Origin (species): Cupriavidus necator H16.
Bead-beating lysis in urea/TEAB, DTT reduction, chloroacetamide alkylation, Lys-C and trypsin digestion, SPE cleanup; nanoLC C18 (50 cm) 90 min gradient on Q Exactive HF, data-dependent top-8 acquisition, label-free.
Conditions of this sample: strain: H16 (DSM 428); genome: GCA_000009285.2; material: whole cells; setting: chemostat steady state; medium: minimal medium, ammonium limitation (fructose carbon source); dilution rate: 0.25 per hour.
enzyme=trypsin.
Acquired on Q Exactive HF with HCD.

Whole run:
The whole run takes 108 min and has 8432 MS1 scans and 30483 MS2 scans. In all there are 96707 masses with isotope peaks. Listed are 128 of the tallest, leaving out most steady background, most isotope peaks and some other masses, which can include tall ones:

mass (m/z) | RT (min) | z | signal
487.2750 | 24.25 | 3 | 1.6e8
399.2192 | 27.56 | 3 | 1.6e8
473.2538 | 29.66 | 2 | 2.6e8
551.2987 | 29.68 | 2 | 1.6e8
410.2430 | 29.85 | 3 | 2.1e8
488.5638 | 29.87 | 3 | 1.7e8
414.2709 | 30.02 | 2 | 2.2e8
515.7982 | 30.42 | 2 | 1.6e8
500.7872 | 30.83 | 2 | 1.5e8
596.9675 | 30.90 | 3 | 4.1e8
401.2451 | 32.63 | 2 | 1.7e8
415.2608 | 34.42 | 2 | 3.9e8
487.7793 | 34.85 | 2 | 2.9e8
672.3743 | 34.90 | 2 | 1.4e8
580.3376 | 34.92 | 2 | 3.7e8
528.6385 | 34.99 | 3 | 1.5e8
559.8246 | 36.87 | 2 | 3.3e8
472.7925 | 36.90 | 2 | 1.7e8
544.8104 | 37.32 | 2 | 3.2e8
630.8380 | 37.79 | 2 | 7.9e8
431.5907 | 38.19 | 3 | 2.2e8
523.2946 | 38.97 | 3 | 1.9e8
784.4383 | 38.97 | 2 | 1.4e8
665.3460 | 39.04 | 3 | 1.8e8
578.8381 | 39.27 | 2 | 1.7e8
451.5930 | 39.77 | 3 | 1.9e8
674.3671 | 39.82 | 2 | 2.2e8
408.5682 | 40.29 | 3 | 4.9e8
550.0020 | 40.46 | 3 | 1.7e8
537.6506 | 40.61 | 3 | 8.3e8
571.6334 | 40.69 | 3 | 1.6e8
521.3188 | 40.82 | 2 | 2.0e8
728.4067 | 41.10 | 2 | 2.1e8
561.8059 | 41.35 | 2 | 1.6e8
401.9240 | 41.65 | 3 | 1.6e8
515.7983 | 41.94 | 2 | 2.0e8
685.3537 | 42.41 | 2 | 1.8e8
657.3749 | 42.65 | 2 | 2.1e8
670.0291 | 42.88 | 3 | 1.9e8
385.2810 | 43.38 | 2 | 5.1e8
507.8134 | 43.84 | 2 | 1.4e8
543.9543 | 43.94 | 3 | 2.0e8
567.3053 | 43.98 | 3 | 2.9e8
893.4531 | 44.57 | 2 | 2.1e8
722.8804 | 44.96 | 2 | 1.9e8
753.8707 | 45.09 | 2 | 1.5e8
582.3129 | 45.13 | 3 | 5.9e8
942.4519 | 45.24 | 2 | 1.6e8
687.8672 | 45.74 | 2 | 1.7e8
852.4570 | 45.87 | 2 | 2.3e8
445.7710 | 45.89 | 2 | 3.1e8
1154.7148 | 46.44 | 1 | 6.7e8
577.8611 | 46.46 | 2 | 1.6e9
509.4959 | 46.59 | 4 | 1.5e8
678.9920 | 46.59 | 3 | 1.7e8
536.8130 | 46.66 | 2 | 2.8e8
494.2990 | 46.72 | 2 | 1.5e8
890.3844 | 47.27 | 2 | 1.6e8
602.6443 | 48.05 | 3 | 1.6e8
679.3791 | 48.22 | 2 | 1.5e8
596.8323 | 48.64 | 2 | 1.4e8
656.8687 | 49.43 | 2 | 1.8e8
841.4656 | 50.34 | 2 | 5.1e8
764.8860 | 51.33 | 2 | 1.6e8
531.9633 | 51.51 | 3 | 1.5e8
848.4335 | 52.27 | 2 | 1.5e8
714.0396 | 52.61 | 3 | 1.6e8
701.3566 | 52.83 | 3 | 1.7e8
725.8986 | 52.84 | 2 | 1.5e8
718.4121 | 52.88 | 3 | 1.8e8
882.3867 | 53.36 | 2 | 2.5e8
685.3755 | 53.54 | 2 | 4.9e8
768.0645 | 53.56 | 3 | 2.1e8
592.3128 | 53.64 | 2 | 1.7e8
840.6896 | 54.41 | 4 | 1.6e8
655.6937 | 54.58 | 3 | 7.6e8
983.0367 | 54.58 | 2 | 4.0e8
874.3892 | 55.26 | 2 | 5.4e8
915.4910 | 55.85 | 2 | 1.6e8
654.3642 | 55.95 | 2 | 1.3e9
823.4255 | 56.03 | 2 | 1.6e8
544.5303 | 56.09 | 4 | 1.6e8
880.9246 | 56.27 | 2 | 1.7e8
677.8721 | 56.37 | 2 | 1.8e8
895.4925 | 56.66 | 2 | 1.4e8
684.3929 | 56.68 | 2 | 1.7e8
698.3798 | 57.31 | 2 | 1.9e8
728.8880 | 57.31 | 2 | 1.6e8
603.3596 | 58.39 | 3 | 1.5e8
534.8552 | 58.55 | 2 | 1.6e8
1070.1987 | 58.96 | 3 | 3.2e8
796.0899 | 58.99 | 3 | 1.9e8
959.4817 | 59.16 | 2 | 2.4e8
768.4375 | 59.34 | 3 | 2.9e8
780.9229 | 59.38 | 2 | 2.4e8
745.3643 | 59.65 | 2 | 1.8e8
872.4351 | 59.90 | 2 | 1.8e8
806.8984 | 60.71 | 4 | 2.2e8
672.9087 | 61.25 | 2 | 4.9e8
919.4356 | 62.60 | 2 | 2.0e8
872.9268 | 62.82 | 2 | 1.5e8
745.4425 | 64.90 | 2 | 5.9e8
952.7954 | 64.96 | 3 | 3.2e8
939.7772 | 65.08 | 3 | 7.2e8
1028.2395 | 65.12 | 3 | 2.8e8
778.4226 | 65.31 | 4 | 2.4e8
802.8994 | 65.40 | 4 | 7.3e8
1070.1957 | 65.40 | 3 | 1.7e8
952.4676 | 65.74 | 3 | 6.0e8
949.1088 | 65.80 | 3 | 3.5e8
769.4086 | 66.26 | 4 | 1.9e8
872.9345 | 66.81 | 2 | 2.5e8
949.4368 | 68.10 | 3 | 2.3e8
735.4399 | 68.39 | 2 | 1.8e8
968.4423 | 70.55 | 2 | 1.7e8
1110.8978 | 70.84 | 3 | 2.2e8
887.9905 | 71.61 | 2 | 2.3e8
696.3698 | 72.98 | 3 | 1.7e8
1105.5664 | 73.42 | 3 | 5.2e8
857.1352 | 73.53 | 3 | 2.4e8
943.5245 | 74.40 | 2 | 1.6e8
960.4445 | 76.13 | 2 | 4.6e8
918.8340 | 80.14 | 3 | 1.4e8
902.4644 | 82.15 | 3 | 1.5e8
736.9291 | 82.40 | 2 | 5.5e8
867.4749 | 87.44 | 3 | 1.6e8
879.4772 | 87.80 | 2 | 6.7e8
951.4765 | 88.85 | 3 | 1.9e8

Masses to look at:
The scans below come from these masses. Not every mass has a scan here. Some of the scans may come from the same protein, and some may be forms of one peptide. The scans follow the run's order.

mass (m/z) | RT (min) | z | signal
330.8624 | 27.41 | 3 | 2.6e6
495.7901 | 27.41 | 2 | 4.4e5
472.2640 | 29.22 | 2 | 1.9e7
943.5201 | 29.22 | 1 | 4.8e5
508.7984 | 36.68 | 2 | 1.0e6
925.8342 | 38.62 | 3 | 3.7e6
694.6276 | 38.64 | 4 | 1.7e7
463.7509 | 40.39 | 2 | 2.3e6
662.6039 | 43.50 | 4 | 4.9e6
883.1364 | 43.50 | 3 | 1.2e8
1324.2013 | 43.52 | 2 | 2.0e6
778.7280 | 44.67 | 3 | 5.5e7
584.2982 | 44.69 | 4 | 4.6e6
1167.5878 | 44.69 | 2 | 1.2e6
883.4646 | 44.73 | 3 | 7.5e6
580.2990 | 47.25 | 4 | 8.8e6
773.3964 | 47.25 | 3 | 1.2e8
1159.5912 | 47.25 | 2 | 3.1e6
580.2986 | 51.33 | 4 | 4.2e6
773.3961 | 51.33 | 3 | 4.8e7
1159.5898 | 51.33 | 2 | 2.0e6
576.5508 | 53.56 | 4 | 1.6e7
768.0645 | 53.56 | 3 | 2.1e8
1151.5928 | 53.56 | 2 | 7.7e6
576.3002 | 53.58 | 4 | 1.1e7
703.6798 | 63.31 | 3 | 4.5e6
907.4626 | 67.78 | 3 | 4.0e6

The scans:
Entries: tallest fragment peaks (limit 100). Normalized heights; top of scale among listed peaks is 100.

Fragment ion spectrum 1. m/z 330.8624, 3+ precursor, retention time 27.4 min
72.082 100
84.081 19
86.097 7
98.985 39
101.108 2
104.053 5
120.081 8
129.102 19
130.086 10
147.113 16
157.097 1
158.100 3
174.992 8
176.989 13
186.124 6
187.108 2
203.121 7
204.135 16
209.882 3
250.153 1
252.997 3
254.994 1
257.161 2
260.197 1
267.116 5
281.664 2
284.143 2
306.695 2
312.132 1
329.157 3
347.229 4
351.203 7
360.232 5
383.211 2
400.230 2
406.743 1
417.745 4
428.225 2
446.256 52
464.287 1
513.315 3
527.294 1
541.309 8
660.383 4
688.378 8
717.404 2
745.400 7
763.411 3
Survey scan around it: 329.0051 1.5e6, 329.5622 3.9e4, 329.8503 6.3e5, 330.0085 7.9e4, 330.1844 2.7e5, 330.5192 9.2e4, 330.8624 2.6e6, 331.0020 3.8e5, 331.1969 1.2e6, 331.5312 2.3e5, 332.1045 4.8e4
Best match: VGDRVLFGK
Confidence: 99%
Next best: none close
From: Co-chaperonin GroES (groES, Q0KDR8)
Peaks accounted for:
* 147.113 = y1
* 204.135 = y2
* 351.203 = y3
* 464.287 = y4
* 360.232 = y6++
* 417.745 = y7++
* 446.256 = y8++
* 157.097 = b2
* 428.225 = b4
* 527.294 = b5
* 130.086 = y1-NH3
* 186.124 = y2-H2O
* 187.108 = y2-NH3
* 129.102 = a2
* 400.230 = a4
* 329.157 = int GDR
* 72.082 = immonium V
* 84.081 = immonium K-NH3
* 86.097 = immonium L/I
* 101.108 = immonium K
* 120.081 = immonium F

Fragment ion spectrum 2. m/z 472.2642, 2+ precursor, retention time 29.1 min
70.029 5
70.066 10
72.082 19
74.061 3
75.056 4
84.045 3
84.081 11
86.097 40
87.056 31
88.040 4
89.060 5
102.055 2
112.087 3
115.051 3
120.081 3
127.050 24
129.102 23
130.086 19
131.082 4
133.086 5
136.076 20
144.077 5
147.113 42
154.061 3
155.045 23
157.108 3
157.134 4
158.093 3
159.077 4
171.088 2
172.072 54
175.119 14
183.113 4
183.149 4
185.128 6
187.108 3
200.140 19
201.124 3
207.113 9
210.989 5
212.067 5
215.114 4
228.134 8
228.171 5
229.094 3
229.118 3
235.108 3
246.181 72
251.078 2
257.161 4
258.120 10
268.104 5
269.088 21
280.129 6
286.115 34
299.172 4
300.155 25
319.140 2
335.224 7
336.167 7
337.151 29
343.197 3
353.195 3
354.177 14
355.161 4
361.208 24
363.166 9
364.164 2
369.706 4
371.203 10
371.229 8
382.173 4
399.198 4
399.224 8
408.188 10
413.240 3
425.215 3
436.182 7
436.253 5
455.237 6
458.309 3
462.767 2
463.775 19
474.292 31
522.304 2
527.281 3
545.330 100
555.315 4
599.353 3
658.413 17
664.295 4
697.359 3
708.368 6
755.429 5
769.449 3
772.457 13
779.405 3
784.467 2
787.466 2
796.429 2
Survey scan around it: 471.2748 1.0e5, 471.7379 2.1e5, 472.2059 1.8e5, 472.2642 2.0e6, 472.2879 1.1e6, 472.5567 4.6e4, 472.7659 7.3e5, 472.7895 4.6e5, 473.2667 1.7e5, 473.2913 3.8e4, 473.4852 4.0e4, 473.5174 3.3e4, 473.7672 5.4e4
Best match: GNNIALDVK
Confidence: 99%
Next best: none close
From: Co-chaperonin GroES (groES, Q0KDR8)
Peaks accounted for:
* 147.113 = y1
* 246.181 = y2
* 361.208 = y3
* 474.292 = y4
* 545.330 = y5
* 658.413 = y6
* 772.457 = y7
* 172.072 = b2
* 286.115 = b3
* 399.198 = b4
* 129.102 = y1-H2O
* 130.086 = y1-NH3
* 228.171 = y2-H2O
* 343.197 = y3-H2O
* 755.429 = y7-NH3
* 154.061 = b2-H2O
* 155.045 = b2-NH3
* 268.104 = b3-H2O
* 269.088 = b3-NH3
* 382.173 = b4-NH3
* 779.405 = b8-H2O
* 144.077 = a2
* 258.120 = a3
* 371.203 = a4
* 157.134 = int IA-CO
* 185.128 = int IA
* 200.140 = int NI-CO
* 201.124 = int LD-CO
* 228.134 = int NI
* 229.094 = int NN
* 229.118 = int LD
* 299.172 = int NIA
* 300.155 = int ALD
* 399.224 = int ALDV
* 413.240 = int IALD
* 72.082 = immonium V
* 84.081 = immonium K-NH3
* 86.097 = immonium L/I
* 87.056 = immonium N
* 88.040 = immonium D

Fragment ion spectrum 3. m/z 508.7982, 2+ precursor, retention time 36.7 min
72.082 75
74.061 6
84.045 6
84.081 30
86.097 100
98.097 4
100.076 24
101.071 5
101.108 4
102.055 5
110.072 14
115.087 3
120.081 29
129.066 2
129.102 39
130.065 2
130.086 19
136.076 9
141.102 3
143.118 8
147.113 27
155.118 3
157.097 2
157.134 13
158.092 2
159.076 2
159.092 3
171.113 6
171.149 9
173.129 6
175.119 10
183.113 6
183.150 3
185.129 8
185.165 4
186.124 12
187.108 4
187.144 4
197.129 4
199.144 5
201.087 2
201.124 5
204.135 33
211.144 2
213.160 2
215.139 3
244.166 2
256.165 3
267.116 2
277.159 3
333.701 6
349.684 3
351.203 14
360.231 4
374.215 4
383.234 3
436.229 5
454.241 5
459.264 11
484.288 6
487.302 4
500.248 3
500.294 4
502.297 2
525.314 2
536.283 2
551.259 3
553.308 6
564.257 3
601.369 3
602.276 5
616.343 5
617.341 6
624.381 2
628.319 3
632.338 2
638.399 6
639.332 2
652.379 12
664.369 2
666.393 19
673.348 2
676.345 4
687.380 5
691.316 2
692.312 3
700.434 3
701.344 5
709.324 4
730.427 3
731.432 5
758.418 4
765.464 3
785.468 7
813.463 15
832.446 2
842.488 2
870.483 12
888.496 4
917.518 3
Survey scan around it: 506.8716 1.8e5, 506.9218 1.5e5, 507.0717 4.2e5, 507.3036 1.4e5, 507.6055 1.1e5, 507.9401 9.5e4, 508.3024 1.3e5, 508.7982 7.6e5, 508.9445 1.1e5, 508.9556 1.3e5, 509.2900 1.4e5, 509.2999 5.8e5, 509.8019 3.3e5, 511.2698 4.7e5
Best match: unidentified

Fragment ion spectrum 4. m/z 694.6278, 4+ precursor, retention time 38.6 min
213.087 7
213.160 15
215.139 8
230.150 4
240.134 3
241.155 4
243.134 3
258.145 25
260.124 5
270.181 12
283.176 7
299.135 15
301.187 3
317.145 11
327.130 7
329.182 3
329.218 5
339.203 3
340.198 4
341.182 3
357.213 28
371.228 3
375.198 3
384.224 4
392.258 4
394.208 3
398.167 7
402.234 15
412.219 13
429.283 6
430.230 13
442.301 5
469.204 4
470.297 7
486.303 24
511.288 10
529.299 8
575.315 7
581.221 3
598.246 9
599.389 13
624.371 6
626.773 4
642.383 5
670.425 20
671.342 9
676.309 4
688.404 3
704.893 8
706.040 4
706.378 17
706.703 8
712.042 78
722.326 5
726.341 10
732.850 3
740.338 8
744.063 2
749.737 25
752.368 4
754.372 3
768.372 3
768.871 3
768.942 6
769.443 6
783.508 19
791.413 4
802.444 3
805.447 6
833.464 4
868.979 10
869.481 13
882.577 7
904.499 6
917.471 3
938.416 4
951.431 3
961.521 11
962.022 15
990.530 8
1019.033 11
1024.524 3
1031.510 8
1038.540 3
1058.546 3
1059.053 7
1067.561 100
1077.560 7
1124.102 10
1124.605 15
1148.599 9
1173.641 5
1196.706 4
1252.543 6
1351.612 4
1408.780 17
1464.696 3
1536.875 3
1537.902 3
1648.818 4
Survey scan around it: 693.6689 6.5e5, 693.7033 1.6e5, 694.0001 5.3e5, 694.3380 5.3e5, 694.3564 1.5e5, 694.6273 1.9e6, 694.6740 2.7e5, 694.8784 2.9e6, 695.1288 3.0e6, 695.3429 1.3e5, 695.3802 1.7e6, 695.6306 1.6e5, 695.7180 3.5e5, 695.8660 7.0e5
Best match: TASGIVIPDNAAEKPDQGEVLAIGPGKK
Confidence: 99%
Next best: none close
From: Co-chaperonin GroES (groES, Q0KDR8)
Peaks accounted for:
* 429.283 = y4
* 486.303 = y5
* 599.389 = y6
* 670.425 = y7
* 783.508 = y8
* 392.258 = y8++
* 882.577 = y9
* 1196.706 = y12
* 1408.780 = y14
* 704.893 = y14++
* 1536.875 = y15
* 768.942 = y15++
* 833.464 = y16++
* 868.979 = y17++
* 904.499 = y18++
* 961.521 = y19++
* 1019.033 = y20++
* 1067.561 = y21++
* 712.042 = y21+++
* 1124.102 = y22++
* 749.737 = y22+++
* 1173.641 = y23++
* 260.124 = b3
* 317.145 = b4
* 430.230 = b5
* 529.299 = b6
* 642.383 = b7
* 1058.546 = y21-H2O++
* 1059.053 = y21-NH3++
* 299.135 = b4-H2O
* 412.219 = b5-H2O
* 511.288 = b6-H2O
* 624.371 = b7-H2O
* 402.234 = a5
* 213.087 = int PD
* 213.160 = int IV
* 230.150 = int EK-CO
* 240.134 = int EK-H2O
* 258.145 = int EK
* 270.181 = int GIV
* 283.176 = int PGK
* 327.130 = int PDN
* 329.182 = int AEK
* 339.203 = int AIGP
* 340.198 = int GPGK
* 341.182 = int KPD
* 357.213 = int SGIV
* 398.167 = int PDNA
* 469.204 = int PDNAA
* 598.246 = int PDNAAE
* 769.443 = y15++ iso1
* 869.481 = y17++ iso1
* 962.022 = y19++ iso1
* 1124.605 = y22++ iso1

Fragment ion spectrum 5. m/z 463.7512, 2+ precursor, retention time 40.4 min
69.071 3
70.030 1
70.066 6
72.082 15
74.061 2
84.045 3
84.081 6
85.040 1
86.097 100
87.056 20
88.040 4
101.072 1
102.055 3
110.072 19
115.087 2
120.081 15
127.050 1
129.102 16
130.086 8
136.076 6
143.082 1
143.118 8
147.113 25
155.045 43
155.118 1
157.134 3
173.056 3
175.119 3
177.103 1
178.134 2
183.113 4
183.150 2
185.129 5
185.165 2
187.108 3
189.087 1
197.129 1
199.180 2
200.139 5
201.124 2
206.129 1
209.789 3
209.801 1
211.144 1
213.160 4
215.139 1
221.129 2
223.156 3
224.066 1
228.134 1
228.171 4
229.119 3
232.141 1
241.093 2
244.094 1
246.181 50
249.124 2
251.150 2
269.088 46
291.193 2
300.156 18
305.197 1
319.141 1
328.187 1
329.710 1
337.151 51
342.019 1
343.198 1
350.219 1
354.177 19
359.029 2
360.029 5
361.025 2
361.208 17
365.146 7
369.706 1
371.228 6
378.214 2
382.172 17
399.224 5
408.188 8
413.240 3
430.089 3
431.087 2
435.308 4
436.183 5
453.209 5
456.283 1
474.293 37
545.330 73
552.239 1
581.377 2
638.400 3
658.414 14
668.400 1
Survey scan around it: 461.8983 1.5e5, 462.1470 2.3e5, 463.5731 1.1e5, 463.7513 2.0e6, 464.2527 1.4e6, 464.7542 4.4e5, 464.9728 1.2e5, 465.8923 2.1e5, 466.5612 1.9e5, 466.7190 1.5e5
Relative to scan 2, this peptide measures about 17.03 Da lighter. Recurring here: scan 2's y1, y2, y3, y4, y5 and y6. Moved by the same mass: scan 2's b2 to 155.045, b3 to 269.088, b4 to 382.172.
Best match: GN(-nh3)NIALDVK
Confidence: 65%
Next best: GNN(-nh3)IALDVK, probability 5%
Localization is not certain.
From: Co-chaperonin GroES (groES, Q0KDR8), if the peptide is right
Peaks accounted for under the best match:
* 147.113 = y1
* 246.181 = y2
* 361.208 = y3
* 474.293 = y4
* 545.330 = y5
* 658.414 = y6
* 329.710 = y6++
* 155.045 = b2
* 269.088 = b3
* 382.172 = b4
* 453.209 = b5
* 129.102 = y1-H2O
* 130.086 = y1-NH3
* 228.171 = y2-H2O
* 343.198 = y3-H2O
* 456.283 = y4-H2O
* 378.214 = y7-NH3++
* 365.146 = b4-NH3
* 436.183 = b5-NH3
* 127.050 = a2
* 241.093 = a3
* 354.177 = a4
* 157.134 = int IA-CO
* 185.129 = int IA
* 200.139 = int NI-CO
* 201.124 = int LD-CO
* 228.134 = int NI
* 229.119 = int LD
* 300.156 = int ALD
* 328.187 = int LDV
* 399.224 = int ALDV
* 413.240 = int IALD
* 72.082 = immonium V
* 84.081 = immonium K-NH3
* 86.097 = immonium L/I
* 87.056 = immonium N
* 88.040 = immonium D

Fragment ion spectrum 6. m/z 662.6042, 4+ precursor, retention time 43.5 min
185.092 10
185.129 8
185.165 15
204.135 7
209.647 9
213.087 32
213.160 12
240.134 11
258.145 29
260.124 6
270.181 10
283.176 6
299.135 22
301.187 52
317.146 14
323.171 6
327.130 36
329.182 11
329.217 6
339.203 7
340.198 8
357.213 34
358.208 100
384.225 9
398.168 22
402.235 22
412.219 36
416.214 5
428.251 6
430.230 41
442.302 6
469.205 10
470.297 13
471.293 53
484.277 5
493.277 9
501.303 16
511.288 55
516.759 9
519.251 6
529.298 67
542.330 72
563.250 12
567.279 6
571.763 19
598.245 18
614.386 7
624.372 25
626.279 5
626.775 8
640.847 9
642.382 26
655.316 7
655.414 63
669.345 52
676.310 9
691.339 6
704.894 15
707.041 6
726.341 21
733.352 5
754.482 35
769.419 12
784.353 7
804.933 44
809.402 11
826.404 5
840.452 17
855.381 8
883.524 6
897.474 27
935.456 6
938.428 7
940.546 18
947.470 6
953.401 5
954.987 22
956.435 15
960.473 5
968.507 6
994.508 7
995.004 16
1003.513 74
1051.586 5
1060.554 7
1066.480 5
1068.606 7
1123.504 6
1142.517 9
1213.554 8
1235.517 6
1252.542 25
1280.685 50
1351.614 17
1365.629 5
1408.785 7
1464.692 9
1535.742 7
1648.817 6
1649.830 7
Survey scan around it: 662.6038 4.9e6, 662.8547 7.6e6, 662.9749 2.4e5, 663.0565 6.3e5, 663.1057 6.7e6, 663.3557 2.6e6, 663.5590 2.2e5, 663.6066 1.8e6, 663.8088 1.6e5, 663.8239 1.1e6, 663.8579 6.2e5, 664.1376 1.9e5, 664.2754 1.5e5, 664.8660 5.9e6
Compared with scan 4, the neutral mass is about 128.09 Da lighter. The peaks in common include that scan's b3, b4, b5, b6 and b7. Shifted by that mass: scan 4's y4 to 301.187 (y3 here), y5 to 358.208 (y4 here), y6 to 471.293 (y5 here), y7 to 542.330 (y6 here), y8 to 655.414 (y7 here).
Best match: TASGIVIPDNAAEKPDQGEVLAIGPGK
Confidence: 99%
Next best: none close
From: Co-chaperonin GroES (groES, Q0KDR8)
Peaks accounted for:
* 204.135 = y2
* 301.187 = y3
* 358.208 = y4
* 471.293 = y5
* 542.330 = y6
* 655.414 = y7
* 754.482 = y8
* 883.524 = y9
* 940.546 = y10
* 1068.606 = y11
* 1280.685 = y13
* 640.847 = y13++
* 1408.785 = y14
* 704.894 = y14++
* 769.419 = y15++
* 804.933 = y16++
* 840.452 = y17++
* 897.474 = y18++
* 954.987 = y19++
* 1003.513 = y20++
* 669.345 = y20+++
* 707.041 = y21+++
* 260.124 = b3
* 317.146 = b4
* 430.230 = b5
* 529.298 = b6
* 642.382 = b7
* 968.507 = b10
* 947.470 = b19++
* 283.176 = y3-H2O
* 340.198 = y4-H2O
* 1051.586 = y11-NH3
* 994.508 = y20-H2O++
* 995.004 = y20-NH3++
* 299.135 = b4-H2O
* 412.219 = b5-H2O
* 511.288 = b6-H2O
* 624.372 = b7-H2O
* 402.235 = a5
* 501.303 = a6
* 614.386 = a7
* 185.092 = int PD-CO
* 185.129 = int LA
* 185.165 = int IV-CO
* 213.087 = int PD
* 213.160 = int IV
* 240.134 = int EK-H2O
* 258.145 = int EK
* 270.181 = int GIV
* 327.130 = int PDN
* 329.182 = int AEK
* 339.203 = int AIGP
* 357.213 = int SGIV
* 398.168 = int PDNA
* 469.205 = int PDNAA
* 598.245 = int PDNAAE
* 626.279 = int PDQGEV

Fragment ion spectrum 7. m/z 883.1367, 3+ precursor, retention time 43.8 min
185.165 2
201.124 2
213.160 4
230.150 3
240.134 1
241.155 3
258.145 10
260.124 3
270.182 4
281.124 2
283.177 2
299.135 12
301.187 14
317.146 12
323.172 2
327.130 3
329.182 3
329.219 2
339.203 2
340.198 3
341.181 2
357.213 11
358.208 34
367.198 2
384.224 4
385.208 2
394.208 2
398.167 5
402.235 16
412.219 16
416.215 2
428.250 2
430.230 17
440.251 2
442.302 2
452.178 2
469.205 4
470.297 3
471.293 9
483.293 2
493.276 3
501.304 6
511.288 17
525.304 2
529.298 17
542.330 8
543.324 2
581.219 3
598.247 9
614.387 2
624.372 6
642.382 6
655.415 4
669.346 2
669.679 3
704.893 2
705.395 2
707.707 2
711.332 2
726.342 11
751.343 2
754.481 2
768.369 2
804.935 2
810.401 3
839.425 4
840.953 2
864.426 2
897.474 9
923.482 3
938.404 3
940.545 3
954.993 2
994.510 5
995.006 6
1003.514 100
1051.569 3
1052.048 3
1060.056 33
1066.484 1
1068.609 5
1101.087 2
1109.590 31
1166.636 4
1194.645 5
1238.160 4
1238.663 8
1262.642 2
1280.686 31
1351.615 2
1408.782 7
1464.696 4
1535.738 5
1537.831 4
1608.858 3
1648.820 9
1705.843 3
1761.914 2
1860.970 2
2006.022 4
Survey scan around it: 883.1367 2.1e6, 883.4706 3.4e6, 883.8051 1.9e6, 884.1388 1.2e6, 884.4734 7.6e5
Same neutral mass as scan 6, in a different charge state and at about the same time. Shared peaks include that scan's y11, y13, y14, y14++, y16++, y18++, y19++ and y20++.
Best match: TASGIVIPDNAAEKPDQGEVLAIGPGK
Confidence: 99%
Next best: none close
From: Co-chaperonin GroES (groES, Q0KDR8)
Peaks accounted for:
* 301.187 = y3
* 358.208 = y4
* 471.293 = y5
* 542.330 = y6
* 655.415 = y7
* 754.481 = y8
* 940.545 = y10
* 1068.609 = y11
* 1280.686 = y13
* 1408.782 = y14
* 704.893 = y14++
* 1537.831 = y15
* 1608.858 = y16
* 804.935 = y16++
* 897.474 = y18++
* 954.993 = y19++
* 2006.022 = y20
* 1003.514 = y20++
* 1060.056 = y21++
* 1109.590 = y22++
* 1194.645 = y24++
* 1238.160 = y25++
* 260.124 = b3
* 317.146 = b4
* 430.230 = b5
* 529.298 = b6
* 642.382 = b7
* 283.177 = y3-H2O
* 340.198 = y4-H2O
* 341.181 = y4-NH3
* 525.304 = y6-NH3
* 994.510 = y20-H2O++
* 995.006 = y20-NH3++
* 1101.087 = y22-NH3++
* 299.135 = b4-H2O
* 412.219 = b5-H2O
* 511.288 = b6-H2O
* 624.372 = b7-H2O
* 402.235 = a5
* 501.304 = a6
* 614.387 = a7
* 185.165 = int IV-CO
* 213.160 = int IV
* 230.150 = int EK-CO
* 240.134 = int EK-H2O
* 258.145 = int EK
* 270.182 = int GIV
* 327.130 = int PDN
* 329.182 = int AEK
* 339.203 = int AIGP
* 357.213 = int SGIV
* 398.167 = int PDNA
* 469.205 = int PDNAA
* 598.247 = int PDNAAE
* 705.395 = y14++ iso1
* 1238.663 = y25++ iso1

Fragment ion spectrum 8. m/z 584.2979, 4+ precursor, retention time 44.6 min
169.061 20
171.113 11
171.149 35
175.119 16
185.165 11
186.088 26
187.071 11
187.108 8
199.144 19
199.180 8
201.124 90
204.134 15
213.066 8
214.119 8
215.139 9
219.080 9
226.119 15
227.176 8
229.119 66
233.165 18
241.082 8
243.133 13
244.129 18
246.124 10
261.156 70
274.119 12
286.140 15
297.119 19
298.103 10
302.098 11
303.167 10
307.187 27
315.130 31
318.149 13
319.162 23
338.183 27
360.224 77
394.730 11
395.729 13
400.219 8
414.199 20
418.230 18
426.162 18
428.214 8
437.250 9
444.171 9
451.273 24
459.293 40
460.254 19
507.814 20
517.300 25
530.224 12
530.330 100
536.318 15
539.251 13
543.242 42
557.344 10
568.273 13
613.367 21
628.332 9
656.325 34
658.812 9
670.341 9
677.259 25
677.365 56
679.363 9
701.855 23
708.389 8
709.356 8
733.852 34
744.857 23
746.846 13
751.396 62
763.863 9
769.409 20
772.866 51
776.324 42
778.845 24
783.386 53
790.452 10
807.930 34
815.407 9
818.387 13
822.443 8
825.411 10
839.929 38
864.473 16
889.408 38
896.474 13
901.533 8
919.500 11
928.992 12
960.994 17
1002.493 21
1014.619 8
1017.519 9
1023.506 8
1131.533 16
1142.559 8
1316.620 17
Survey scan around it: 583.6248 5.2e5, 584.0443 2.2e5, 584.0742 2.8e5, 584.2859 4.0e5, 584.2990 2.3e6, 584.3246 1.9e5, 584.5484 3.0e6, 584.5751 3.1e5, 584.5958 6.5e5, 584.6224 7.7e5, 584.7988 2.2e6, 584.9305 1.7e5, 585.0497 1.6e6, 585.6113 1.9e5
Best match: VEGQELLVM(ox)REEDIM(ox)AVVNK
Confidence: 99%
Next best: none close
From: Co-chaperonin GroES (groES, Q0KDR8)
Peaks accounted for:
* 261.156 = y2
* 360.224 = y3
* 459.293 = y4
* 530.330 = y5
* 677.365 = y6
* 790.452 = y7
* 395.729 = y7++
* 733.852 = y12++
* 783.386 = y13++
* 839.929 = y14++
* 896.474 = y15++
* 960.994 = y16++
* 229.119 = b2
* 286.140 = b3
* 414.199 = b4
* 543.242 = b5
* 656.325 = b6
* 769.409 = b7
* 772.866 = b13++
* 244.129 = y2-NH3
* 613.367 = y6-CH4SO
* 701.855 = y12-CH4SO++
* 807.930 = y14-CH4SO++
* 864.473 = y15-CH4SO++
* 928.992 = y16-CH4SO++
* 751.396 = b7-H2O
* 763.863 = b13-H2O++
* 201.124 = a2
* 628.332 = a6
* 169.061 = int EG-H2O
* 171.113 = int AV
* 171.149 = int VV-CO
* 186.088 = int GQ
* 187.071 = int EG
* 199.144 = int VV
* 199.180 = int LL-CO
* 214.119 = int VN
* 215.139 = int EL-CO
* 219.080 = int M(ox)A
* 227.176 = int LL
* 243.133 = int EL
* 297.119 = int EGQ-H2O
* 315.130 = int EGQ
* 318.149 = int M(ox)AV
* 428.214 = int GQEL
* 444.171 = int EGQE
* 530.224 = int REED
Further peaks fit a co-eluting peptide: GHRPGLAVILVGEDPASQVYVR/4 at m/z 584.07, with y1 175.119, y3 437.250, y4 536.318, y7 822.443, b9 901.533, y8 919.500, b10 1014.619

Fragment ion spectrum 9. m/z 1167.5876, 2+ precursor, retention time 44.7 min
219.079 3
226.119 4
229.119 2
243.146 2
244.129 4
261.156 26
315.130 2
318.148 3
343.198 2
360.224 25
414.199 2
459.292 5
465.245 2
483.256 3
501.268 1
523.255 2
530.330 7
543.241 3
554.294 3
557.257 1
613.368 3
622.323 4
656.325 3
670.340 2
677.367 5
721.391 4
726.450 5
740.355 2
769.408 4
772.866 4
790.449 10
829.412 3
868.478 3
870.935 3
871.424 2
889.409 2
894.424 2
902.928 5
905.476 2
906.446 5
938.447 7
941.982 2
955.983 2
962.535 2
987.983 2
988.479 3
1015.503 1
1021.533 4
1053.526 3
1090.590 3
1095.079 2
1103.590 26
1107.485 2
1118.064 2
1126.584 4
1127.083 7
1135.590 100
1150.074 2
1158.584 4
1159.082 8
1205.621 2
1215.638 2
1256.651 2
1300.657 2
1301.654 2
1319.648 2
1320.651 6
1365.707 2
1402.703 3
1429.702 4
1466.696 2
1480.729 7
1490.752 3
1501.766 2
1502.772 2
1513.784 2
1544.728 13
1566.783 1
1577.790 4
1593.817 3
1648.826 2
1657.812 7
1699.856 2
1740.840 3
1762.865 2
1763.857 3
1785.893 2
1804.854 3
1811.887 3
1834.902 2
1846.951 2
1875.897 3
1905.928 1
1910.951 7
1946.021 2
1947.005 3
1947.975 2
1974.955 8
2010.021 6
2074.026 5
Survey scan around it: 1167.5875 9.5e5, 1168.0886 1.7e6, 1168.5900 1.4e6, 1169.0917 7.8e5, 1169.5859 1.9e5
Same neutral mass as scan 8, in a different charge state and at about the same time. The peaks in common include that scan's b7, b13++, y2, y3, y4, y5, y6 and y7.
Best match: VEGQELLVM(ox)REEDIM(ox)AVVNK
Confidence: 99%
Next best: none close
From: Co-chaperonin GroES (groES, Q0KDR8)
Peaks accounted for:
* 261.156 = y2
* 360.224 = y3
* 459.292 = y4
* 530.330 = y5
* 677.367 = y6
* 790.449 = y7
* 905.476 = y8
* 1466.696 = y12
* 1053.526 = y18++
* 1118.064 = y19++
* 229.119 = b2
* 414.199 = b4
* 543.241 = b5
* 656.325 = b6
* 769.408 = b7
* 868.478 = b8
* 1300.657 = b11
* 1429.702 = b12
* 1544.728 = b13
* 772.866 = b13++
* 1657.812 = b14
* 829.412 = b14++
* 1804.854 = b15
* 902.928 = b15++
* 1875.897 = b16
* 938.447 = b16++
* 1974.955 = b17
* 987.983 = b17++
* 2074.026 = b18
* 243.146 = y2-H2O
* 244.129 = y2-NH3
* 343.198 = y3-NH3
* 613.368 = y6-CH4SO
* 726.450 = y7-CH4SO
* 1301.654 = y11-H2O
* 1402.703 = y12-CH4SO
* 1501.766 = y13-CH4SO
* 1021.533 = y18-CH4SO++
* 1365.707 = b12-CH4SO
* 1480.729 = b13-CH4SO
* 1593.817 = b14-CH4SO
* 1740.840 = b15-CH4SO
* 1811.887 = b16-CH4SO
* 1910.951 = b17-CH4SO
* 2010.021 = b18-CH4SO
* 1135.590 = prec-CH4SO++
* 1158.584 = prec-H2O++
* 1159.082 = prec-NH3++
* 315.130 = int EGQ
* 318.148 = int M(ox)AV
* 988.479 = b17++ iso1
* 1502.772 = y13-CH4SO iso1

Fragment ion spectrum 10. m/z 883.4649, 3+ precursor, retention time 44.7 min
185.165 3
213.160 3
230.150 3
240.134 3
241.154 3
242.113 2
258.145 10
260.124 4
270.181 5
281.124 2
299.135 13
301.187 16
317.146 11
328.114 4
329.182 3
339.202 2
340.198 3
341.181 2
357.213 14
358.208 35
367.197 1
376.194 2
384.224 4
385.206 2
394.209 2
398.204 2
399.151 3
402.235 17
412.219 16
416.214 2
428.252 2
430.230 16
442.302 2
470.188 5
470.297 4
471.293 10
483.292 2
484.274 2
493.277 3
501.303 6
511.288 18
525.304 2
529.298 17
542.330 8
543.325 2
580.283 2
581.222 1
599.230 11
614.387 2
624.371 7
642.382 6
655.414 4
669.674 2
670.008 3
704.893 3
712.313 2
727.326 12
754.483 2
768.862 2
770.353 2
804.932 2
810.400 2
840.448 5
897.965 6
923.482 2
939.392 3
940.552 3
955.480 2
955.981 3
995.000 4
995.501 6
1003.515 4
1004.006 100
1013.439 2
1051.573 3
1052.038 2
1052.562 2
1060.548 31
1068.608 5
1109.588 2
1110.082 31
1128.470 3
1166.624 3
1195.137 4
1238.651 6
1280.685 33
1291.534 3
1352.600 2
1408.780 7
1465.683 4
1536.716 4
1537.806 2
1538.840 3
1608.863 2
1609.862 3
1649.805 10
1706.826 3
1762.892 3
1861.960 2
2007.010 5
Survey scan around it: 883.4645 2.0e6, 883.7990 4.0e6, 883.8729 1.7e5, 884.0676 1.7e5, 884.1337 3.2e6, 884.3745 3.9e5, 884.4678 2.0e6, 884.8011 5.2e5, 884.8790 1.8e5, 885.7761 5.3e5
Compared with scan 7, this peptide measures about 0.98 Da heavier. Recurring here: scan 7's y8, y10, y11, y13, y14, y14++, y16 and y16++. Moved by the same mass, divided by the ion's charge: scan 7's y18++ to 897.965, y19++ to 955.480, y20 to 2007.010, y20++ to 1004.006, y21++ to 1060.548.
Best match: TASGIVIPDN(deam)AAEKPDQGEVLAIGPGK
Confidence: 98%
Next best: none close
From: Co-chaperonin GroES (groES, Q0KDR8)
Peaks accounted for:
* 301.187 = y3
* 358.208 = y4
* 471.293 = y5
* 542.330 = y6
* 655.414 = y7
* 754.483 = y8
* 940.552 = y10
* 1068.608 = y11
* 1280.685 = y13
* 1408.780 = y14
* 704.893 = y14++
* 1608.863 = y16
* 804.932 = y16++
* 840.448 = y17++
* 897.965 = y18++
* 955.480 = y19++
* 2007.010 = y20
* 1004.006 = y20++
* 1060.548 = y21++
* 1110.082 = y22++
* 1166.624 = y23++
* 1195.137 = y24++
* 1238.651 = y25++
* 260.124 = b3
* 317.146 = b4
* 430.230 = b5
* 529.298 = b6
* 642.382 = b7
* 340.198 = y4-H2O
* 341.181 = y4-NH3
* 525.304 = y6-NH3
* 1051.573 = y11-NH3
* 995.000 = y20-H2O++
* 995.501 = y20-NH3++
* 1052.038 = y21-NH3++
* 242.113 = b3-H2O
* 299.135 = b4-H2O
* 412.219 = b5-H2O
* 511.288 = b6-H2O
* 624.371 = b7-H2O
* 402.235 = a5
* 501.303 = a6
* 614.387 = a7
* 185.165 = int IV-CO
* 213.160 = int IV
* 230.150 = int EK-CO
* 240.134 = int EK-H2O
* 258.145 = int EK
* 270.181 = int GIV
* 328.114 = int PDN(deam)
* 329.182 = int AEK
* 339.202 = int AIGP
* 357.213 = int SGIV
* 399.151 = int PDN(deam)A
* 470.188 = int PDN(deam)AA
* 599.230 = int PDN(deam)AAE
* 955.981 = y19++ iso1
* 1609.862 = y16 iso1

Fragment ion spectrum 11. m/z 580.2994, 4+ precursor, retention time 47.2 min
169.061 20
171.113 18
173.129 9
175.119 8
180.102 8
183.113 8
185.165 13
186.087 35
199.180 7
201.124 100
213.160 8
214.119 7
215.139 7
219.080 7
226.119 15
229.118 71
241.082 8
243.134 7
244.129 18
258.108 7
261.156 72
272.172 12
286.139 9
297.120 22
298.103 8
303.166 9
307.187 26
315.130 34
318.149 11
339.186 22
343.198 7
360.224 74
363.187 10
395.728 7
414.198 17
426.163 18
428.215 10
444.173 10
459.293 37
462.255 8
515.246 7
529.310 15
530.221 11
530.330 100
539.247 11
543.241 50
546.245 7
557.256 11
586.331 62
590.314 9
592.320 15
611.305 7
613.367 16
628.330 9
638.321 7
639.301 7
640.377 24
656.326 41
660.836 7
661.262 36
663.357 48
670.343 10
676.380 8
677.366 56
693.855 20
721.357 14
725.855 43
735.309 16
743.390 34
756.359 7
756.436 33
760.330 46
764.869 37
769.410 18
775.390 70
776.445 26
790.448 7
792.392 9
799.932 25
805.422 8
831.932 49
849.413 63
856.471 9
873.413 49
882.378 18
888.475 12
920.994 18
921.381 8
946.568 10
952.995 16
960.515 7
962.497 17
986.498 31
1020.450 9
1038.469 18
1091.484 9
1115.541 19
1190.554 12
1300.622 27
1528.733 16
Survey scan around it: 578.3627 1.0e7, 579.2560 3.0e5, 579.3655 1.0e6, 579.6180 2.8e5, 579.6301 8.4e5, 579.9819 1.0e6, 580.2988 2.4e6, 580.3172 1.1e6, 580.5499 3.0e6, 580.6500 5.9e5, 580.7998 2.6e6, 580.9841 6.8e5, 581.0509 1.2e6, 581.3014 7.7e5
Relative to scan 9, this peptide measures about 15.99 Da lighter. Shared peaks include that scan's b6, b7, y2, y3, y4, y5, y6 and y7. Moved by the same mass, divided by the ion's charge: that scan's b13 to 1528.733, b13++ to 764.869.
Best match: VEGQELLVMREEDIM(ox)AVVNK
Confidence: 99%
Next best: none close
From: Co-chaperonin GroES (groES, Q0KDR8)
Peaks accounted for:
* 261.156 = y2
* 360.224 = y3
* 459.293 = y4
* 530.330 = y5
* 677.366 = y6
* 339.186 = y6++
* 790.448 = y7
* 395.728 = y7++
* 725.855 = y12++
* 775.390 = y13++
* 831.932 = y14++
* 888.475 = y15++
* 952.995 = y16++
* 229.118 = b2
* 286.139 = b3
* 414.198 = b4
* 543.241 = b5
* 656.326 = b6
* 769.410 = b7
* 1528.733 = b13
* 764.869 = b13++
* 244.129 = y2-NH3
* 343.198 = y3-NH3
* 613.367 = y6-CH4SO
* 307.187 = y6-CH4SO++
* 693.855 = y12-CH4SO++
* 743.390 = y13-CH4SO++
* 799.932 = y14-CH4SO++
* 856.471 = y15-CH4SO++
* 920.994 = y16-CH4SO++
* 638.321 = b6-H2O
* 639.301 = b6-NH3
* 756.359 = b13-NH3++
* 201.124 = a2
* 515.246 = a5
* 628.330 = a6
* 171.113 = int AV
* 185.165 = int LV-CO
* 186.087 = int GQ
* 213.160 = int LV
* 214.119 = int VN
* 215.139 = int EL-CO
* 219.080 = int M(ox)A
* 243.134 = int EL
* 258.108 = int QE
* 297.120 = int EGQ-H2O
* 315.130 = int EGQ
* 318.149 = int M(ox)AV
* 428.215 = int GQEL
* 444.173 = int EGQE
* 530.221 = int REED
Further peaks fit a co-eluting peptide: GGHINLAILGAMQVSEK/3 at m/z 579.98, with y3 363.187, y4 462.255, y5 590.314, b6 592.320, b7 663.357, y6 721.357, b8 776.445, y7 792.392, y8 849.413, y9 962.497

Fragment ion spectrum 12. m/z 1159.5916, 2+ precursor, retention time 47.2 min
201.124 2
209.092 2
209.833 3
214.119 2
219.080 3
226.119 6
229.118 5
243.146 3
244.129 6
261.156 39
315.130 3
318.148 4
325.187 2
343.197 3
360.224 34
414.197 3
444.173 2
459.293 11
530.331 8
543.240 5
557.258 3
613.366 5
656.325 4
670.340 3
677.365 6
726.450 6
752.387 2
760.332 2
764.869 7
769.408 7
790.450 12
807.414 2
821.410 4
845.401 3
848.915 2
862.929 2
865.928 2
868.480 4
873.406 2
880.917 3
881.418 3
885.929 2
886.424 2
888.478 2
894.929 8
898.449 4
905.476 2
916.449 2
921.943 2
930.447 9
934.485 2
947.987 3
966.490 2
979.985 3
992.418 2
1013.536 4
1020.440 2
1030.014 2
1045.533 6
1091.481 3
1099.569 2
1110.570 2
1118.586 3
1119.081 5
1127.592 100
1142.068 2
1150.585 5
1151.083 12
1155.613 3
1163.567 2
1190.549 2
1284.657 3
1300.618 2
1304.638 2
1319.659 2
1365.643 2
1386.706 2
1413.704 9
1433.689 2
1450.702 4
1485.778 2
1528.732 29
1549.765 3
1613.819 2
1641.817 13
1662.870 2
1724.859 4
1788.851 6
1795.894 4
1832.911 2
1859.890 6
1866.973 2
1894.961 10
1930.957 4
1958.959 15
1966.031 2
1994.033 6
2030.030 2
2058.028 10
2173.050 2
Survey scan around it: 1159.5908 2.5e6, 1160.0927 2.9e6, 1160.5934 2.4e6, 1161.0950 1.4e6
Same neutral mass as scan 11, at another charge and at about the same time. Recurring here: scan 11's b13++, y2, y3, y4, y5, y6, y7 and y15++.
Best match: VEGQELLVMREEDIM(ox)AVVNK
Confidence: 99%
Next best: none close
From: Co-chaperonin GroES (groES, Q0KDR8)
Peaks accounted for:
* 261.156 = y2
* 360.224 = y3
* 459.293 = y4
* 530.331 = y5
* 677.365 = y6
* 790.450 = y7
* 905.476 = y8
* 1163.567 = y10
* 1319.659 = y11
* 1450.702 = y12
* 1549.765 = y13
* 1662.870 = y14
* 888.478 = y15++
* 1045.533 = y18++
* 229.118 = b2
* 414.197 = b4
* 543.240 = b5
* 656.325 = b6
* 769.408 = b7
* 868.480 = b8
* 1155.613 = b10
* 1284.657 = b11
* 1413.704 = b12
* 1528.732 = b13
* 764.869 = b13++
* 1641.817 = b14
* 821.410 = b14++
* 1788.851 = b15
* 894.929 = b15++
* 1859.890 = b16
* 930.447 = b16++
* 1958.959 = b17
* 979.985 = b17++
* 2058.028 = b18
* 243.146 = y2-H2O
* 244.129 = y2-NH3
* 343.197 = y3-NH3
* 613.366 = y6-CH4SO
* 726.450 = y7-CH4SO
* 1099.569 = y10-CH4SO
* 1386.706 = y12-CH4SO
* 1433.689 = y12-NH3
* 1485.778 = y13-CH4SO
* 1013.536 = y18-CH4SO++
* 752.387 = b7-NH3
* 1724.859 = b15-CH4SO
* 885.929 = b15-H2O++
* 886.424 = b15-NH3++
* 1795.894 = b16-CH4SO
* 921.943 = b16-NH3++
* 1894.961 = b17-CH4SO
* 1994.033 = b18-CH4SO
* 201.124 = a2
* 1613.819 = a14
* 1930.957 = a17
* 2030.030 = a18
* 1127.592 = prec-CH4SO++
* 1150.585 = prec-H2O++
* 1151.083 = prec-NH3++
* 214.119 = int VN
* 219.080 = int M(ox)A
* 315.130 = int EGQ
* 318.148 = int M(ox)AV
* 444.173 = int EGQE

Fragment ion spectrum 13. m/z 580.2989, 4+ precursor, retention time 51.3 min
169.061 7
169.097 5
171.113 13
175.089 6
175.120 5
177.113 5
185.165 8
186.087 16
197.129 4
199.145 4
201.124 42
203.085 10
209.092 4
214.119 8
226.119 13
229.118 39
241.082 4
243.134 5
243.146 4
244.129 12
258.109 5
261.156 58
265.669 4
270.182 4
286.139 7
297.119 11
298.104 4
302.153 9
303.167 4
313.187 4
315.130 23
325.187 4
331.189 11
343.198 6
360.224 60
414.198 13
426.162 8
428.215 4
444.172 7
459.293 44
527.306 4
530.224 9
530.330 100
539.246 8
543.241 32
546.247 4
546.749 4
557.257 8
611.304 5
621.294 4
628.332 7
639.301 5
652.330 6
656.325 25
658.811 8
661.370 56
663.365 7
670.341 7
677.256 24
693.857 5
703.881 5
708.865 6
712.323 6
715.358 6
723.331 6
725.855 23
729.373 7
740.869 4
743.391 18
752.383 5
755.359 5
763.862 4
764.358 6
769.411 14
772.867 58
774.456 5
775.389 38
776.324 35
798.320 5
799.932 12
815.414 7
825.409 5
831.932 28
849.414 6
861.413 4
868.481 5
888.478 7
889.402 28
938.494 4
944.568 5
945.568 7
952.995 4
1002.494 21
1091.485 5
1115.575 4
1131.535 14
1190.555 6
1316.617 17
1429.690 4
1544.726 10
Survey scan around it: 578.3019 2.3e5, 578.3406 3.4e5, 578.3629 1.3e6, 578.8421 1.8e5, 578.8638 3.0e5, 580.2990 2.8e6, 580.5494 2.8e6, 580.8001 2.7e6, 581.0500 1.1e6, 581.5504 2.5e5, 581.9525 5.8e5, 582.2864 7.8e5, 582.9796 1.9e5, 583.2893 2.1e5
The same precursor as scan 11, but 4 min later. A modification may sit on another residue here, which would move the fragments between the two sites. The peaks in common include that scan's y3, y4, y5, y12++, y13++, y14++, y15++ and y16++.
Best match: VEGQELLVM(ox)REEDIMAVVNK
Confidence: 99%
Next best: none close
From: Co-chaperonin GroES (groES, Q0KDR8)
Peaks accounted for:
* 261.156 = y2
* 360.224 = y3
* 459.293 = y4
* 530.330 = y5
* 265.669 = y5++
* 661.370 = y6
* 331.189 = y6++
* 774.456 = y7
* 725.855 = y12++
* 775.389 = y13++
* 831.932 = y14++
* 888.478 = y15++
* 952.995 = y16++
* 229.118 = b2
* 286.139 = b3
* 414.198 = b4
* 543.241 = b5
* 656.325 = b6
* 769.411 = b7
* 868.481 = b8
* 1429.690 = b12
* 715.358 = b12++
* 1544.726 = b13
* 772.867 = b13++
* 243.146 = y2-H2O
* 244.129 = y2-NH3
* 343.198 = y3-NH3
* 693.857 = y12-CH4SO++
* 743.391 = y13-CH4SO++
* 799.932 = y14-CH4SO++
* 639.301 = b6-NH3
* 752.383 = b7-NH3
* 763.862 = b13-H2O++
* 764.358 = b13-NH3++
* 201.124 = a2
* 628.332 = a6
* 171.113 = int AV
* 175.089 = int MA-CO
* 186.087 = int GQ
* 199.145 = int VV
* 203.085 = int MA
* 214.119 = int VN
* 243.134 = int EL
* 258.109 = int QE
* 270.182 = int AVV
* 297.119 = int EGQ-H2O
* 302.153 = int MAV
* 313.187 = int VVN
* 315.130 = int EGQ
* 428.215 = int GQEL
* 444.172 = int EGQE
* 530.224 = int REED

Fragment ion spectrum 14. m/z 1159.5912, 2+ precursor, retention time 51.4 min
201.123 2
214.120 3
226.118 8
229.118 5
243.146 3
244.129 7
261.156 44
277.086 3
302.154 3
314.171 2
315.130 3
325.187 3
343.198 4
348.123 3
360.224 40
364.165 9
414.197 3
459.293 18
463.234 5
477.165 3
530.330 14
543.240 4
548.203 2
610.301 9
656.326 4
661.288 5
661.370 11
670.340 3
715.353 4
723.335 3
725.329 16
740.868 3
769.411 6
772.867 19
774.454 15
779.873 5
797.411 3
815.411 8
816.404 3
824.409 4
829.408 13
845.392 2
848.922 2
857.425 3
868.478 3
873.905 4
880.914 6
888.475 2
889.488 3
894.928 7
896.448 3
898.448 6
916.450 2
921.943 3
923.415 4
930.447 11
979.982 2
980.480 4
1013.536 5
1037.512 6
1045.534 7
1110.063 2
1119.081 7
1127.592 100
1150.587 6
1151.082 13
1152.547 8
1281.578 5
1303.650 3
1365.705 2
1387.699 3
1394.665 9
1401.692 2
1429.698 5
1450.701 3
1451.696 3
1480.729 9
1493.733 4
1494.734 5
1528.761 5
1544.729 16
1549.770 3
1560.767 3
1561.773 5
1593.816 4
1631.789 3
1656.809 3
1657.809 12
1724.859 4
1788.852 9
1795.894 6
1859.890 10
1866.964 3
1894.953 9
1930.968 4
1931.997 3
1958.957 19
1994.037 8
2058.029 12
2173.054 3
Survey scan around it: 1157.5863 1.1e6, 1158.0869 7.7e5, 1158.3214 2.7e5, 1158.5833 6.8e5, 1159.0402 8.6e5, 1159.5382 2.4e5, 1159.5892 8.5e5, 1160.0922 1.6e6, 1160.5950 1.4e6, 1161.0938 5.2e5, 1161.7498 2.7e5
Same neutral mass as scan 11, at another charge, but 4 min later. A modification may sit on another residue here, which would move the fragments between the two sites. Shared peaks include that scan's b5, b6, b7, y2, y3, y4, y5 and y15++.
Best match: VEGQELLVM(ox)REEDIMAVVNK
Confidence: 99%
Next best: none close
From: Co-chaperonin GroES (groES, Q0KDR8)
Peaks accounted for:
* 261.156 = y2
* 360.224 = y3
* 459.293 = y4
* 530.330 = y5
* 661.370 = y6
* 774.454 = y7
* 889.488 = y8
* 1450.701 = y12
* 1549.770 = y13
* 888.475 = y15++
* 1045.534 = y18++
* 1110.063 = y19++
* 229.118 = b2
* 414.197 = b4
* 543.240 = b5
* 656.326 = b6
* 769.411 = b7
* 868.478 = b8
* 1429.698 = b12
* 715.353 = b12++
* 1544.729 = b13
* 772.867 = b13++
* 1657.809 = b14
* 829.408 = b14++
* 1788.852 = b15
* 894.928 = b15++
* 1859.890 = b16
* 930.447 = b16++
* 1958.957 = b17
* 979.982 = b17++
* 2058.029 = b18
* 243.146 = y2-H2O
* 244.129 = y2-NH3
* 343.198 = y3-NH3
* 1013.536 = y18-CH4SO++
* 1365.705 = b12-CH4SO
* 1480.729 = b13-CH4SO
* 1593.816 = b14-CH4SO
* 1724.859 = b15-CH4SO
* 1795.894 = b16-CH4SO
* 921.943 = b16-NH3++
* 1894.953 = b17-CH4SO
* 1994.037 = b18-CH4SO
* 201.123 = a2
* 1930.968 = a17
* 1127.592 = prec-CH4SO++
* 1150.587 = prec-H2O++
* 1151.082 = prec-NH3++
* 214.120 = int VN
* 302.154 = int MAV
* 315.130 = int EGQ
* 980.480 = b17++ iso1
* 1451.696 = y12 iso1

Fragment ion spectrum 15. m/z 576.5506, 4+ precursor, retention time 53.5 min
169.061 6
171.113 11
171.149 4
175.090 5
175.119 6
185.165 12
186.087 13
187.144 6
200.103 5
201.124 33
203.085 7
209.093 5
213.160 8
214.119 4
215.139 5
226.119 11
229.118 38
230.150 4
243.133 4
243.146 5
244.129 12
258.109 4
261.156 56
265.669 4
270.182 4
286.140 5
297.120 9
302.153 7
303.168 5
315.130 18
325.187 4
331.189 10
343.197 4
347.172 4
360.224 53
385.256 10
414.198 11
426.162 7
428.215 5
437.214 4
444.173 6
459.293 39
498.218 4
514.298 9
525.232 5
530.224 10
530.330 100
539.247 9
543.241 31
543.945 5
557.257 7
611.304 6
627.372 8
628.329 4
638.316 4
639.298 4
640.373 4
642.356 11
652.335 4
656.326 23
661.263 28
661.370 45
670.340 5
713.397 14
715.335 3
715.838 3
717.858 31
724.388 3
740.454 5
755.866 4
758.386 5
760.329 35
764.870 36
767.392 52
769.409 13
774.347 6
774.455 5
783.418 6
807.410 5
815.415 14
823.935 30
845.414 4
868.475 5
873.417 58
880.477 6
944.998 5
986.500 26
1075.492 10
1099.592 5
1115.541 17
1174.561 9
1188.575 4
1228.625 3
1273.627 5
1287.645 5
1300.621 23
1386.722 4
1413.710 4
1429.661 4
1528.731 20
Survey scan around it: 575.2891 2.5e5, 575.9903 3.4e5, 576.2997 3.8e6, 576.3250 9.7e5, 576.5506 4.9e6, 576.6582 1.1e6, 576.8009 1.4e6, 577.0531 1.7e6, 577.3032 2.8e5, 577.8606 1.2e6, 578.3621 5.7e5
Best match: VEGQELLVMREEDIMAVVNK via the M+1 peak
Confidence: 99%
Next best: none close
From: Co-chaperonin GroES (groES, Q0KDR8)
Peaks accounted for:
* 261.156 = y2
* 360.224 = y3
* 459.293 = y4
* 230.150 = y4++
* 530.330 = y5
* 265.669 = y5++
* 661.370 = y6
* 331.189 = y6++
* 774.455 = y7
* 652.335 = y11++
* 717.858 = y12++
* 767.392 = y13++
* 823.935 = y14++
* 880.477 = y15++
* 944.998 = y16++
* 229.118 = b2
* 286.140 = b3
* 414.198 = b4
* 543.241 = b5
* 656.326 = b6
* 769.409 = b7
* 868.475 = b8
* 1413.710 = b12
* 1528.731 = b13
* 764.870 = b13++
* 243.146 = y2-H2O
* 244.129 = y2-NH3
* 343.197 = y3-NH3
* 758.386 = y13-H2O++
* 815.415 = y14-NH3++
* 525.232 = b5-H2O
* 638.316 = b6-H2O
* 639.298 = b6-NH3
* 755.866 = b13-H2O++
* 201.124 = a2
* 628.329 = a6
* 171.113 = int AV
* 175.090 = int MA-CO
* 185.165 = int LV-CO
* 186.087 = int GQ
* 203.085 = int MA
* 213.160 = int LV
* 214.119 = int VN
* 215.139 = int EL-CO
* 243.133 = int EL
* 258.109 = int QE
* 270.182 = int AVV
* 297.120 = int EGQ-H2O
* 302.153 = int MAV
* 315.130 = int EGQ
* 428.215 = int GQEL
* 444.173 = int EGQE
* 530.224 = int REED

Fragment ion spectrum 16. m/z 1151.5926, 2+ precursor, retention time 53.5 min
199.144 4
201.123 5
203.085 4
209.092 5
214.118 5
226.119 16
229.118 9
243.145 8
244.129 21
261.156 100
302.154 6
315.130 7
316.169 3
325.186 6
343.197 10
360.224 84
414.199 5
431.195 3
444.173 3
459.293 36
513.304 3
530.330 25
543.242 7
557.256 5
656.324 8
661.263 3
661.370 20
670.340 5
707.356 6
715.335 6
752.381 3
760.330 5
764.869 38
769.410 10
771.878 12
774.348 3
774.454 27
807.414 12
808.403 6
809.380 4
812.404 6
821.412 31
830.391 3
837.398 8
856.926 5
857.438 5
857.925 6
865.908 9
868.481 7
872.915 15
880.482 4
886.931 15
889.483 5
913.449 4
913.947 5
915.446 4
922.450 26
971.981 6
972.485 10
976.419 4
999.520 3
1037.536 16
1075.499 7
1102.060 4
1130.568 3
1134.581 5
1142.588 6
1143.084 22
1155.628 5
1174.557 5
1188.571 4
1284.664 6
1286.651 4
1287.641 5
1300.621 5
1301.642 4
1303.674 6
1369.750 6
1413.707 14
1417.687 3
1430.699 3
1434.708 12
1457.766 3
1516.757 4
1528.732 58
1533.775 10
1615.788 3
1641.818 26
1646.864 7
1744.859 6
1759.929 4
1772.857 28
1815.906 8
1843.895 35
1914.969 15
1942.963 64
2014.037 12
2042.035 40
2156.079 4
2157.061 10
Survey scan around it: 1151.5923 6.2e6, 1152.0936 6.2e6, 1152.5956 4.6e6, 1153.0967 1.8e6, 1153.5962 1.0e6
Compared with scan 13, this peptide measures about 16.00 Da lighter. The peaks in common include scan 13's b7, b8, y2, y3, y4, y5, y6 and y7. Moved by the same mass, divided by the ion's charge: scan 13's b12 to 1413.707, b12++ to 707.356, b13 to 1528.732, b13++ to 764.869, y15++ to 880.482.
Best match: VEGQELLVMREEDIMAVVNK
Confidence: 99%
Next best: none close
From: Co-chaperonin GroES (groES, Q0KDR8)
Peaks accounted for:
* 261.156 = y2
* 360.224 = y3
* 459.293 = y4
* 530.330 = y5
* 661.370 = y6
* 774.454 = y7
* 889.483 = y8
* 1303.674 = y11
* 1434.708 = y12
* 1533.775 = y13
* 1646.864 = y14
* 880.482 = y15++
* 1037.536 = y18++
* 1102.060 = y19++
* 229.118 = b2
* 414.199 = b4
* 543.242 = b5
* 656.324 = b6
* 769.410 = b7
* 868.481 = b8
* 999.520 = b9
* 1155.628 = b10
* 1284.664 = b11
* 1413.707 = b12
* 707.356 = b12++
* 1528.732 = b13
* 764.869 = b13++
* 1641.818 = b14
* 821.412 = b14++
* 1772.857 = b15
* 886.931 = b15++
* 1843.895 = b16
* 922.450 = b16++
* 1942.963 = b17
* 971.981 = b17++
* 2042.035 = b18
* 2156.079 = b19
* 243.145 = y2-H2O
* 244.129 = y2-NH3
* 343.197 = y3-NH3
* 513.304 = y5-NH3
* 1286.651 = y11-NH3
* 1417.687 = y12-NH3
* 1516.757 = y13-NH3
* 752.381 = b7-NH3
* 812.404 = b14-H2O++
* 913.449 = b16-H2O++
* 201.123 = a2
* 1744.859 = a15
* 1815.906 = a16
* 1914.969 = a17
* 2014.037 = a18
* 1142.588 = prec-H2O++
* 1143.084 = prec-NH3++
* 199.144 = int VV
* 203.085 = int MA
* 214.118 = int VN
* 302.154 = int MAV
* 315.130 = int EGQ
* 316.169 = int IMA
* 431.195 = int DIMA
* 444.173 = int EGQE
* 913.947 = b16-H2O++ iso1
* 972.485 = b17++ iso1

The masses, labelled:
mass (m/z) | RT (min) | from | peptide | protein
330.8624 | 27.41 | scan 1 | VGDRVLFGK | groES
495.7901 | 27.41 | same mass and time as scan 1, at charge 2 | VGDRVLFGK | groES
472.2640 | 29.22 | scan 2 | GNNIALDVK | groES
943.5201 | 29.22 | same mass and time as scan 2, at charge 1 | GNNIALDVK | groES
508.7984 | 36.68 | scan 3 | not assigned | -
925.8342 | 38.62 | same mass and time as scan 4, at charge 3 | TASGIVIPDNAAEKPDQGEVLAIGPGKK | groES
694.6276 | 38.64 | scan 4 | TASGIVIPDNAAEKPDQGEVLAIGPGKK | groES
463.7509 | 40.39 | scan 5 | GN(-nh3)NIALDVK (uncertain) | groES, if the peptide is right
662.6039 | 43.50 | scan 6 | TASGIVIPDNAAEKPDQGEVLAIGPGK | groES
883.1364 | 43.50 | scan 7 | TASGIVIPDNAAEKPDQGEVLAIGPGK | groES
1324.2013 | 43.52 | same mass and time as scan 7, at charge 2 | TASGIVIPDNAAEKPDQGEVLAIGPGK | groES
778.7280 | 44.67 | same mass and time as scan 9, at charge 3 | VEGQELLVM(ox)REEDIM(ox)AVVNK | groES
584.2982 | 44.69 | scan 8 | VEGQELLVM(ox)REEDIM(ox)AVVNK | groES
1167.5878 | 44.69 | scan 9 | VEGQELLVM(ox)REEDIM(ox)AVVNK | groES
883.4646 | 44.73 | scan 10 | TASGIVIPDN(deam)AAEKPDQGEVLAIGPGK | groES
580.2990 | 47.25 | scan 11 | VEGQELLVMREEDIM(ox)AVVNK | groES
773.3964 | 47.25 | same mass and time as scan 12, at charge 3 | VEGQELLVMREEDIM(ox)AVVNK | groES
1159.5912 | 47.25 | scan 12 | VEGQELLVMREEDIM(ox)AVVNK | groES
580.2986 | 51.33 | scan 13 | VEGQELLVM(ox)REEDIMAVVNK | groES
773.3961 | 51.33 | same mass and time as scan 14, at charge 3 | VEGQELLVM(ox)REEDIMAVVNK | groES
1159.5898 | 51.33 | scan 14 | VEGQELLVM(ox)REEDIMAVVNK | groES
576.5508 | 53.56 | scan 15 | VEGQELLVMREEDIMAVVNK via the M+1 peak | groES
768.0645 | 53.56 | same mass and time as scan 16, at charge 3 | VEGQELLVMREEDIMAVVNK | groES
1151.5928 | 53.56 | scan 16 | VEGQELLVMREEDIMAVVNK | groES
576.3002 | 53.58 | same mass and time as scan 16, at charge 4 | VEGQELLVMREEDIMAVVNK | groES
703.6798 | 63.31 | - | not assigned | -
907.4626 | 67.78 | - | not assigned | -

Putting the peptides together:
- Scans 1, 2, 4, 6, 7, 8, 9, 10, 11, 12, 13, 14, 15 and 16: 5 peptides of Co-chaperonin GroES (groES, Q0KDR8). These scans cover residues 21-48, 52-69 and 77-96 of its 96 residues. Scan 5 may belong here too.